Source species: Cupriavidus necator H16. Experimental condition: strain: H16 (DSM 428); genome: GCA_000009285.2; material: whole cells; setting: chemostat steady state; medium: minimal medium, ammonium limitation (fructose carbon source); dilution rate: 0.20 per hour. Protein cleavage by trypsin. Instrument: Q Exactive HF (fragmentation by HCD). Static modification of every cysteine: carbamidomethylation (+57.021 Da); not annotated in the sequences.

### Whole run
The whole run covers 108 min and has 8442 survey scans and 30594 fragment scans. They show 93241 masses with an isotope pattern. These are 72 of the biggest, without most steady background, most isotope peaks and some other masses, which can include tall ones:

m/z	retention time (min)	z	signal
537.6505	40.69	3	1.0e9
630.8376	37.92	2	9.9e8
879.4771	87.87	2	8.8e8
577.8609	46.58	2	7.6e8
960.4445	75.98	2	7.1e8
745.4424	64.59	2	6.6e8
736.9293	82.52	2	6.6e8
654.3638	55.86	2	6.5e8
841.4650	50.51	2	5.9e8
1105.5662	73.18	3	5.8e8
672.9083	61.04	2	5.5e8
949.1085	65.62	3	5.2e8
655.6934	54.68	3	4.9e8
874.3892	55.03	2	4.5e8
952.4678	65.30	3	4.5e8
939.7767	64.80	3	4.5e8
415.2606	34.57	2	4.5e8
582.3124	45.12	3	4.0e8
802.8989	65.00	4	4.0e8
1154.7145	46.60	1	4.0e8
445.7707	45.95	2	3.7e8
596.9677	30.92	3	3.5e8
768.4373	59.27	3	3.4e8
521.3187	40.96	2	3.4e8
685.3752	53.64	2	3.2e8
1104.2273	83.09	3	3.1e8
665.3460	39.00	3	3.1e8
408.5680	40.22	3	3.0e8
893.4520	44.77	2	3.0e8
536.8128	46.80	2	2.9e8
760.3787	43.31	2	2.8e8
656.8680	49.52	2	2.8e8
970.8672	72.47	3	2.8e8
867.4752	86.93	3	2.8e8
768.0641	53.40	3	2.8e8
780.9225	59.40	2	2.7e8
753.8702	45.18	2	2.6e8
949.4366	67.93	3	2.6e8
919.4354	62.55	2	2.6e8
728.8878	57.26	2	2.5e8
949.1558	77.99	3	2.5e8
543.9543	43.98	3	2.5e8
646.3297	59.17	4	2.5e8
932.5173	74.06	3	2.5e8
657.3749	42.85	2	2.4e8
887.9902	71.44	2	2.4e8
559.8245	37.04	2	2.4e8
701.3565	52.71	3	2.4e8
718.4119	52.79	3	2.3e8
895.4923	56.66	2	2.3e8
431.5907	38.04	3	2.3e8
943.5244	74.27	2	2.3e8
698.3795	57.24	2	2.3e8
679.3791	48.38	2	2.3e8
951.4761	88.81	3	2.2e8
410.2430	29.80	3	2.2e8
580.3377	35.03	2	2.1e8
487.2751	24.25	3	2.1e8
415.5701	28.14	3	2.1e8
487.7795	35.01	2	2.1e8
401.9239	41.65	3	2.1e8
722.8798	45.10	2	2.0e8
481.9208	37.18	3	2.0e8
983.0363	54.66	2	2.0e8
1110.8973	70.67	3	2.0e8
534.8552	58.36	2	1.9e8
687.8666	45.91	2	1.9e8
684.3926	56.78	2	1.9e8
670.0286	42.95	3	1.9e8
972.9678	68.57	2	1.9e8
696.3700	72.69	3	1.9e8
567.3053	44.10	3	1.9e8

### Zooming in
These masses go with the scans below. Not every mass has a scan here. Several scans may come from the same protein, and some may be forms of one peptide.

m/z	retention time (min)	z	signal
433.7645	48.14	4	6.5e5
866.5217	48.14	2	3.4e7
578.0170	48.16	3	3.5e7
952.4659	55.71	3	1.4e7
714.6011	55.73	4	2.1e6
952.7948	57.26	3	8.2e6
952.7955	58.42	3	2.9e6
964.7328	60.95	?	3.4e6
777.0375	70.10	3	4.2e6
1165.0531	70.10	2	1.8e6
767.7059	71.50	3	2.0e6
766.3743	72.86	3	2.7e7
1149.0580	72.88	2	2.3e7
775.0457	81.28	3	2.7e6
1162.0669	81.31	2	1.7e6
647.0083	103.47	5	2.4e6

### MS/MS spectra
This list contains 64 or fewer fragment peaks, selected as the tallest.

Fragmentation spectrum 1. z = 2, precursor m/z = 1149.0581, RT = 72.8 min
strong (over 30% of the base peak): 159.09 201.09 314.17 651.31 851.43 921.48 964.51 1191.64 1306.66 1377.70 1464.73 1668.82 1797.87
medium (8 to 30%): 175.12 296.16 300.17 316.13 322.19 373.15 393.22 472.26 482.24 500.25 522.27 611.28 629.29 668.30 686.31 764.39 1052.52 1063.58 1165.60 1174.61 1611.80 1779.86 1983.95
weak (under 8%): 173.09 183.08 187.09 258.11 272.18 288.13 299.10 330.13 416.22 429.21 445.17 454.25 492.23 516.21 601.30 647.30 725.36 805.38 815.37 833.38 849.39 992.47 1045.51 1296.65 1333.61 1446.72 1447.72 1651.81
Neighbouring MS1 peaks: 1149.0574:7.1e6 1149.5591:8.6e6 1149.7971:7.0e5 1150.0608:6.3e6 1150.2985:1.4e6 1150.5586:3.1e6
Labelled peaks:
1668.82 → y15
1464.73 → y13
851.43 → y7
964.51 → y8
159.09 → immonium W
1797.87 → y16
1306.66 → y11
1377.70 → y12
314.17 → b3
1191.64 → y10
201.09 → b2
651.31 → y5
1063.58 → y9
1611.80 → y14
316.13 → internal WE
522.27 → y4
764.39 → y6
500.25 → b4
629.29 → b5
393.22 → y3
482.24 → b4-H2O
175.12 → y1
300.17 → internal LW
373.15 → internal WEG
322.19 → y2
1983.95 → y17
1779.86 → y16-H2O
472.26 → a4
611.28 → b5-H2O
686.31 → b6
668.30 → b6-H2O
296.16 → b3-H2O
1174.61 → y10-NH3
833.38 → b7
429.21 → internal LWE
183.08 → b2-H2O
1447.72 → y13-NH3
173.09 → a2
601.30 → a5
272.18 → internal LW-CO
1446.72 → y13-H2O
992.47 → y17^2
330.13 → internal EEA
288.13 → internal WE-CO
805.38 → a7
1651.81 → y15-NH3
815.37 → b7-H2O
1333.61 → b12
Proposed sequence: EALWEGFSADQVLSLEEAFR
Match confidence: confident, 99%
Lower-ranked matches: none close
Source protein: DUF1488 domain-containing protein (H16_A1365, Q0KBX0)

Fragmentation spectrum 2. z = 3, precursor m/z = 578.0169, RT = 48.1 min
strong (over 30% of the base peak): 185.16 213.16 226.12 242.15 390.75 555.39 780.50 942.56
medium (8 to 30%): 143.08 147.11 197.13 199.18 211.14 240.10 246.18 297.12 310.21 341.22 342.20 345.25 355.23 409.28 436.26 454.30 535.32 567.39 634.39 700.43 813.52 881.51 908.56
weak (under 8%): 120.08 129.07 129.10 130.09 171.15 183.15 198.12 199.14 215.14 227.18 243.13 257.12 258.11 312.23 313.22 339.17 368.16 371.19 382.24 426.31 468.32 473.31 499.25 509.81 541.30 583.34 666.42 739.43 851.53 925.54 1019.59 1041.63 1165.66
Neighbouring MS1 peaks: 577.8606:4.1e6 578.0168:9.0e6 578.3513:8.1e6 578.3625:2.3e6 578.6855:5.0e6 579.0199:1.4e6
Labelled peaks:
780.50 → y7
555.39 → y5
242.15 → b3
390.75 → y7^2
226.12 → internal PQ
341.22 → b4
908.56 → y9
454.30 → b5
310.21 → internal PIV
143.08 → b2
147.11 → y1
246.18 → y2
535.32 → internal PQPIV
409.28 → internal PIVV
345.25 → y3
881.51 → b9
567.39 → b6
634.39 → internal PQPIVV
240.10 → internal EQ-H2O
199.18 → internal LI-CO
436.26 → internal PQPI
211.14 → internal PI
258.11 → internal EQ
313.22 → a4
243.13 → internal IE
130.09 → y1-NH3
1165.66 → y11
199.14 → internal VV
183.15 → internal PI-CO
198.12 → internal PQ-CO
171.15 → internal VV-CO
851.53 → y8
1019.59 → y10-NH3
129.07 → internal GA
215.14 → internal IE-CO
371.19 → internal IEQ
129.10 → y1-H2O
227.18 → internal LI
426.31 → a5
666.42 → y6-NH3
312.23 → internal VVL
382.24 → y7-NH3^2
257.12 → internal QGA
Proposed sequence: AAVVLIEQGAPQPIVVK
Match confidence: confident, 99%
Lower-ranked matches: none close
Source protein: DUF1488 domain-containing protein (H16_A1365, Q0KBX0)
Probably co-isolated: LVELNLQVVK, charge 2, m/z 577.86; its peaks: b2 213.16, b3 342.20, y4 473.31, y6 700.43, y7 813.52, y8 942.56, y9 1041.63

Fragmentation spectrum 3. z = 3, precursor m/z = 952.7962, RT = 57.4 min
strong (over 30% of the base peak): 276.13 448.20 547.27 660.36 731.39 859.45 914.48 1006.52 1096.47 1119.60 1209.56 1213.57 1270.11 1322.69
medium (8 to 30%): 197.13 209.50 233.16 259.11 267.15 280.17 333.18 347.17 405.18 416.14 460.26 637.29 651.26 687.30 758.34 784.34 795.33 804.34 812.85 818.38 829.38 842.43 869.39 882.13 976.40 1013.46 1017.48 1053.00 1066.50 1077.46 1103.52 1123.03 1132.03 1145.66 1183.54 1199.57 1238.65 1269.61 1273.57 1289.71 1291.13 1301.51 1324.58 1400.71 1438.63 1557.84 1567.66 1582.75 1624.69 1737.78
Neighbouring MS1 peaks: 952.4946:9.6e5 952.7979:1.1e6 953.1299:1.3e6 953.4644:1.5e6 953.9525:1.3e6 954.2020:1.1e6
Labelled peaks:
1006.52 → y9
448.20 → y4
1119.60 → y10
731.39 → y7
1209.56 → b9
1096.47 → b8
276.13 → b2
547.27 → y5
859.45 → y8
660.36 → y6
333.18 → y3
1289.71 → y12
812.85 → b13^2
842.43 → y8-NH3
1737.78 → b14
804.34 → b13-NH3^2
1324.58 → b10
1624.69 → b13
1438.63 → b11
259.11 → b2-NH3
784.34 → b12^2
818.38 → b6
869.39 → b14^2
405.18 → b3
1567.66 → b12
460.26 → internal LFQA
347.17 → internal FQA
416.14 → internal N(+0.98)NEG
Proposed sequence: FQEQERYDIN(+0.98)NEGLLFQALVN(+0.98)GEK
Match confidence: fairly confident, 95%
Lower-ranked matches: FQEQERYDINN(+0.98)EGLLFQALVN(+0.98)GEK (doubtful, 5%)
Positional isomers that this scan does not fully resolve.
Source protein: DUF1488 domain-containing protein (H16_A1365, Q0KBX0)

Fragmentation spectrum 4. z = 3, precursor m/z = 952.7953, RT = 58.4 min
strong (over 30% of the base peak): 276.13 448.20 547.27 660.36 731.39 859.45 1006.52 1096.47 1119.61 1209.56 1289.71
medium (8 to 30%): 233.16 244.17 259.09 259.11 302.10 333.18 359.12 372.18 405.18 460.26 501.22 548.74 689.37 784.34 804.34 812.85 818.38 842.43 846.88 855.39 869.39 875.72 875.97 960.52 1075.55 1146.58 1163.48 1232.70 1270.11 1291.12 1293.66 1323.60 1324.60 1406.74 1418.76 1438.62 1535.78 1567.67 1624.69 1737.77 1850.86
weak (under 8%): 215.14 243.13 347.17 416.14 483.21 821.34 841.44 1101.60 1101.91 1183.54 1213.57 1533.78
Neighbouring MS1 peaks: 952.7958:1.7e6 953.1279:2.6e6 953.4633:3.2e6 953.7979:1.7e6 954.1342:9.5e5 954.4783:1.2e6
The same precursor as scan 3. A modification may sit on another residue here, which would move the fragments between the two sites. The peaks in common include that scan's y4, y5, y6, y7, y8, y9, y10 and y12.
Labelled peaks:
1006.52 → y9
448.20 → y4
1119.61 → y10
731.39 → y7
276.13 → b2
1096.47 → b8
1209.56 → b9
547.27 → y5
859.45 → y8
1289.71 → y12
660.36 → y6
1324.60 → b10+i
1323.60 → b10
333.18 → y3
842.43 → y8-NH3
812.85 → b13^2
1567.67 → b12
1737.77 → b14
869.39 → b14^2
818.38 → b6
1624.69 → b13
1438.62 → b11
804.34 → b13-NH3^2
302.10 → internal N(+0.98)EG
1291.12 → b22^2
259.11 → b2-NH3
548.74 → b8^2
784.34 → b12^2
1418.76 → y13
1850.86 → b15
460.26 → internal LFQA
1232.70 → y11
405.18 → b3
359.12 → internal NN(+0.98)E
347.17 → internal FQA
1533.78 → y14
841.44 → y8-H2O
416.14 → internal NN(+0.98)EG
1101.60 → y10-H2O
Proposed sequence: FQEQERYDINN(+0.98)EGLLFQALVN(+0.98)GEK
Match confidence: fairly confident, 90%
Lower-ranked matches: FQEQERYDIN(+0.98)NEGLLFQALVN(+0.98)GEK (doubtful, 10%)
Positional isomers that this scan does not fully resolve.
Source protein: DUF1488 domain-containing protein (H16_A1365, Q0KBX0)

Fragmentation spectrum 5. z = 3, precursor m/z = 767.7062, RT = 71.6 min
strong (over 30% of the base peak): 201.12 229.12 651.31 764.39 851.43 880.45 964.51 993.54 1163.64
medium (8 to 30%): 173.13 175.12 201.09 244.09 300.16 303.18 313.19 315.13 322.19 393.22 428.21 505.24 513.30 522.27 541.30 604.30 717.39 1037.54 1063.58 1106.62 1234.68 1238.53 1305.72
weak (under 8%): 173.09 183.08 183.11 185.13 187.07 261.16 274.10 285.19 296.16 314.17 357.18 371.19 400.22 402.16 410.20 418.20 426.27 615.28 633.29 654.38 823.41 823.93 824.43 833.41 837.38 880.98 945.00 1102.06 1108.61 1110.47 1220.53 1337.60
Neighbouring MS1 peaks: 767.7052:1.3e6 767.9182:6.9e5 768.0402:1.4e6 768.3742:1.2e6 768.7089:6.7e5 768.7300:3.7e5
Compared with scan 1, this peptide measures about 4.00 Da heavier. Recurring here: that scan's y2, y3, y4, y5, y6, y7, y8 and y9. Shifted by that mass: scan 1's b5 to 633.29, b7 to 837.38, b12 to 1337.60.
Labelled peaks:
851.43 → y7
964.51 → y8
201.12 → internal LS
651.31 → y5
764.39 → y6
522.27 → y4
505.24 → y4-NH3
1063.58 → y9
201.09 → b2
175.12 → y1
244.09 → internal DQ
393.22 → y3
1238.53 → b11
173.13 → internal LS-CO
322.19 → y2
315.13 → internal ADQ
633.29 → b5
837.38 → b7
314.17 → b3
833.41 → y7-H2O
173.09 → a2
274.10 → internal SAD
402.16 → internal SADQ
1220.53 → b11-H2O
185.13 → internal AL
1337.60 → b12
615.28 → b5-H2O
296.16 → b3-H2O
1110.47 → b10
183.11 → internal LS-H2O
187.07 → internal EG
183.08 → b2-H2O
Proposed sequence: EALW(+3.99)EGFSADQVLSLEEAFR
Match confidence: fairly confident, 85%
Lower-ranked matches: none close
Source protein: DUF1488 domain-containing protein (H16_A1365, Q0KBX0)

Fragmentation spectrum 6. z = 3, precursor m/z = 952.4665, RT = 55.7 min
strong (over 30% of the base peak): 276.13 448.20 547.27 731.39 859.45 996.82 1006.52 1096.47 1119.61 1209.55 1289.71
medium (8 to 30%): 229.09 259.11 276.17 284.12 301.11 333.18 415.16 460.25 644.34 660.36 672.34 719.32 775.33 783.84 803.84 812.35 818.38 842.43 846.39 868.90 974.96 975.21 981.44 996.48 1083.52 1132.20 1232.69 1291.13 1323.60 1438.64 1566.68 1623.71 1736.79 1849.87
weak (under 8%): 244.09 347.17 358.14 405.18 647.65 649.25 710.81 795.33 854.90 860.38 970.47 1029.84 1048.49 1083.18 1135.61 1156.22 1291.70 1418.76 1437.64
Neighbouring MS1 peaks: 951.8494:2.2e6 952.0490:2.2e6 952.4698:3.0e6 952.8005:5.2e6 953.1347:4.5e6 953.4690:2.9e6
Relative to scan 4, this peptide measures about 0.99 Da lighter. Shared peaks include scan 4's y6, y7, y8, y9, y10, y11, y12 and y13. Moved by the same mass, divided by the ion's charge: that scan's b11 to 1437.64, b12 to 1566.68, b12^2 to 783.84, b13 to 1623.71, b13^2 to 812.35.
Labelled peaks:
1006.52 → y9
448.20 → y4
1119.61 → y10
731.39 → y7
547.27 → y5
276.13 → b2
1289.71 → y12
1209.55 → b9
1096.47 → b8
859.45 → y8
660.36 → y6
803.84 → b13-NH3^2
1323.60 → b10
812.35 → b13^2
333.18 → y3
842.43 → y8-NH3
783.84 → b12^2
1623.71 → b13
1736.79 → b14
818.38 → b6
301.11 → internal NEG
1566.68 → b12
415.16 → internal NNEG
1232.69 → y11
259.11 → b2-NH3
460.25 → internal LFQA
719.32 → b11^2
229.09 → internal NN
1849.87 → b15
775.33 → b12-NH3^2
868.90 → b14^2
981.44 → b7
1438.64 → b11+i
1437.64 → b11
405.18 → b3
710.81 → b11-NH3^2
244.09 → internal NE
860.38 → b14-NH3^2
347.17 → internal FQA
1418.76 → y13
358.14 → internal NNE
Proposed sequence: FQEQERYDINNEGLLFQALVN(+0.98)GEK
Match confidence: confident, 99%
Lower-ranked matches: none close
Source protein: DUF1488 domain-containing protein (H16_A1365, Q0KBX0)

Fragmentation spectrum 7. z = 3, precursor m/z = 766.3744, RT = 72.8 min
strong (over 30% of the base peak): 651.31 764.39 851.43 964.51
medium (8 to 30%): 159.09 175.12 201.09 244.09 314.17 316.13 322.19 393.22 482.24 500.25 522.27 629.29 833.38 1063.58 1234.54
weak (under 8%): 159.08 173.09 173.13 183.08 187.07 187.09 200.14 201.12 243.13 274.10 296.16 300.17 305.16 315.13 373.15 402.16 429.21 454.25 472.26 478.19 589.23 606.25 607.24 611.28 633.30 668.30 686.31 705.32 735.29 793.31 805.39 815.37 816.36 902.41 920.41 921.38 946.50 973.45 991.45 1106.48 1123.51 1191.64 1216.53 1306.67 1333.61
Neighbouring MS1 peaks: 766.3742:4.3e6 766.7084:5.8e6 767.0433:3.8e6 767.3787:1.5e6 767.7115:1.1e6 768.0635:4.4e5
Same neutral mass as scan 1, in a different charge state and at about the same time. The peaks in common include that scan's y4, y5, y6, y7, y8, y9, y10 and y11.
Labelled peaks:
851.43 → y7
964.51 → y8
651.31 → y5
764.39 → y6
522.27 → y4
159.09 → immonium W
201.09 → b2
1063.58 → y9
393.22 → y3
314.17 → b3
1234.54 → b11
175.12 → y1
244.09 → internal DQ
322.19 → y2
833.38 → b7
482.24 → b4-H2O
629.29 → b5
500.25 → b4
316.13 → internal WE
173.13 → internal LS-CO
274.10 → internal SAD
201.12 → internal LS
402.16 → internal SADQ
1333.61 → b12
173.09 → a2
946.50 → y8-H2O
902.41 → b8-H2O
1106.48 → b10
300.17 → internal LW
1306.67 → y11
183.08 → b2-H2O
611.28 → b5-H2O
1191.64 → y10
815.37 → b7-H2O
187.07 → internal EG
920.41 → b8
668.30 → b6-H2O
633.30 → y5-H2O
315.13 → internal ADQ
472.26 → a4
305.16 → y2-NH3
373.15 → internal WEG
1216.53 → b11-H2O
991.45 → b9
159.08 → internal SA
686.31 → b6
805.39 → a7
973.45 → b9-H2O
243.13 → internal LE
429.21 → internal LWE
296.16 → b3-H2O
Proposed sequence: EALWEGFSADQVLSLEEAFR
Match confidence: confident, 99%
Lower-ranked matches: none close
Source protein: DUF1488 domain-containing protein (H16_A1365, Q0KBX0)

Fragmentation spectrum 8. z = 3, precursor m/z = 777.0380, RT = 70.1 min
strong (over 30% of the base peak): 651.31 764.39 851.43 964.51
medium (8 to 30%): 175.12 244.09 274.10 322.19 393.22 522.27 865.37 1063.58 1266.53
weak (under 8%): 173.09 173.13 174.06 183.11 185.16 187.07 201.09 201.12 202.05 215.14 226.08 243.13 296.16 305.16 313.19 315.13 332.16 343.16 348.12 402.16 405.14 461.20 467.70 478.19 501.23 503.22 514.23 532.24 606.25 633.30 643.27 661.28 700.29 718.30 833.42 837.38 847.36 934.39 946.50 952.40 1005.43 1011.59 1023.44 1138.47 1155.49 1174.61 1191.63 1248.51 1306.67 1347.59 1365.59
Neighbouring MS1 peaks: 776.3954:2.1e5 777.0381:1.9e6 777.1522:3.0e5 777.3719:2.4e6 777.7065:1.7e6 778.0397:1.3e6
Relative to scan 1, this peptide measures about 31.99 Da heavier. Recurring here: that scan's y4, y5, y6, y7, y8, y9, y10 and y11. Moved by the same mass: scan 1's b4 to 532.24, b5 to 661.28, b6 to 718.30, b7 to 865.37, b12 to 1365.59.
Labelled peaks:
851.43 → y7
964.51 → y8
651.31 → y5
764.39 → y6
522.27 → y4
1063.58 → y9
244.09 → internal DQ
175.12 → y1
393.22 → y3
865.37 → b7
1266.53 → b11
274.10 → internal SAD
322.19 → y2
514.23 → b4-H2O
201.09 → b2
934.39 → b8-H2O
700.29 → b6-H2O
173.13 → internal LS-CO
348.12 → internal W(+31.99)E
1138.47 → b10
402.16 → internal SADQ
187.07 → internal EG
201.12 → internal LS
946.50 → y8-H2O
952.40 → b8
532.24 → b4
1023.44 → b9
643.27 → b5-H2O
296.16 → b3-H2O
837.38 → a7
661.28 → b5
847.36 → b7-H2O
718.30 → b6
315.13 → internal ADQ
833.42 → y7-H2O
173.09 → a2
1365.59 → b12
633.30 → y5-H2O
405.14 → internal W(+31.99)EG
1191.63 → y10
1248.51 → b11-H2O
461.20 → internal LW(+31.99)E
1005.43 → b9-H2O
332.16 → internal LW(+31.99)
1306.67 → y11
305.16 → y2-NH3
243.13 → internal LE
343.16 → internal DQV
183.11 → internal LS-H2O
215.14 → internal LE-CO
1174.61 → y10-NH3
1347.59 → b12-H2O
Proposed sequence: EALW(+31.99)EGFSADQVLSLEEAFR
Match confidence: fairly confident, 90%
Lower-ranked matches: none close
Source protein: DUF1488 domain-containing protein (H16_A1365, Q0KBX0)

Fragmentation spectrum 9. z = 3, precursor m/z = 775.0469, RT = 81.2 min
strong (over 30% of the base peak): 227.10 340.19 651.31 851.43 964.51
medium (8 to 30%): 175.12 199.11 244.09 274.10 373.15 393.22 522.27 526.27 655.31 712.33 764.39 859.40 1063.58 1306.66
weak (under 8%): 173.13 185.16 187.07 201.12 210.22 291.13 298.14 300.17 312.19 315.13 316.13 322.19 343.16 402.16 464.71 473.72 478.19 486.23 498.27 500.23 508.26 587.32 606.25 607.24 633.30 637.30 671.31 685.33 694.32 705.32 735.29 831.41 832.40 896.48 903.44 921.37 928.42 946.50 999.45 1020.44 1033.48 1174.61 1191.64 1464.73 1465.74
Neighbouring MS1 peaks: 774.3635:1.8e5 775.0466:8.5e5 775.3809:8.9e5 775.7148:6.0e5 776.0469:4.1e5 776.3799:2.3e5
Relative to scan 1, the neutral mass is about 26.02 Da heavier. Shared peaks include that scan's y5, y6, y7, y8, y9, y10, y11 and y13. Moved by the same mass: that scan's b2 to 227.10, b3 to 340.19, b4 to 526.27, b5 to 655.31, b6 to 712.33.
Labelled peaks:
964.51 → y8
851.43 → y7
227.10 → b2
340.19 → b3
651.31 → y5
764.39 → y6
712.33 → b6
1063.58 → y9
655.31 → b5
522.27 → y4
526.27 → b4
199.11 → a2
244.09 → internal DQ
859.40 → b7
274.10 → internal SAD
393.22 → y3
175.12 → y1
373.15 → internal WEG
1306.66 → y11
322.19 → y2
316.13 → internal WE
1191.64 → y10
831.41 → a7
928.42 → b8-H2O
312.19 → a3
315.13 → internal ADQ
402.16 → internal SADQ
508.26 → b4-H2O
201.12 → internal LS
498.27 → a4
173.13 → internal LS-CO
999.45 → b9-H2O
637.30 → b5-H2O
946.50 → y8-H2O
187.07 → internal EG
1174.61 → y10-NH3
300.17 → internal LW
633.30 → y5-H2O
694.32 → b6-H2O
486.23 → internal LWEG
1465.74 → y13+i
343.16 → internal DQV
587.32 → y10-H2O^2
1464.73 → y13
Proposed sequence: (+26.02)-EALWEGFSADQVLSLEEAFR
Match confidence: fairly confident, 90%
Lower-ranked matches: none close
Source protein: DUF1488 domain-containing protein (H16_A1365, Q0KBX0)

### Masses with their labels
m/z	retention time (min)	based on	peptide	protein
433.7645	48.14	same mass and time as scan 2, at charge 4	AAVVLIEQGAPQPIVVK	DUF1488 domain-containing protein (Q0KBX0)
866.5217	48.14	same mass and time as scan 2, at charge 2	AAVVLIEQGAPQPIVVK	DUF1488 domain-containing protein (Q0KBX0)
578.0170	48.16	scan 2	AAVVLIEQGAPQPIVVK	DUF1488 domain-containing protein (Q0KBX0)
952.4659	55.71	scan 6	FQEQERYDINNEGLLFQALVN(+0.98)GEK	DUF1488 domain-containing protein (Q0KBX0)
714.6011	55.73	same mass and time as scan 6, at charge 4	FQEQERYDINNEGLLFQALVN(+0.98)GEK	DUF1488 domain-containing protein (Q0KBX0)
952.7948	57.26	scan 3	FQEQERYDIN(+0.98)NEGLLFQALVN(+0.98)GEK (site uncertain)	DUF1488 domain-containing protein (Q0KBX0)
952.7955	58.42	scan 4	FQEQERYDINN(+0.98)EGLLFQALVN(+0.98)GEK (site uncertain)	DUF1488 domain-containing protein (Q0KBX0)
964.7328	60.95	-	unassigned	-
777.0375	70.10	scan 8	EALW(+31.99)EGFSADQVLSLEEAFR	DUF1488 domain-containing protein (Q0KBX0)
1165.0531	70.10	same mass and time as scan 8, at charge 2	EALW(+31.99)EGFSADQVLSLEEAFR	DUF1488 domain-containing protein (Q0KBX0)
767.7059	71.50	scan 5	EALW(+3.99)EGFSADQVLSLEEAFR	DUF1488 domain-containing protein (Q0KBX0)
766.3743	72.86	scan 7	EALWEGFSADQVLSLEEAFR	DUF1488 domain-containing protein (Q0KBX0)
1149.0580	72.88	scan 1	EALWEGFSADQVLSLEEAFR	DUF1488 domain-containing protein (Q0KBX0)
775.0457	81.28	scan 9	(+26.02)-EALWEGFSADQVLSLEEAFR	DUF1488 domain-containing protein (Q0KBX0)
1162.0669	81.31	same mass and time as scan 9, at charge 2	(+26.02)-EALWEGFSADQVLSLEEAFR	DUF1488 domain-containing protein (Q0KBX0)
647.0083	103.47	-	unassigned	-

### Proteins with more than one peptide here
- Scans 1, 2, 3, 4, 5, 6, 7, 8 and 9: 3 peptides of DUF1488 domain-containing protein (H16_A1365, Q0KBX0). These scans cover residues 5-28, 36-55 and 64-80 of its 87 residues.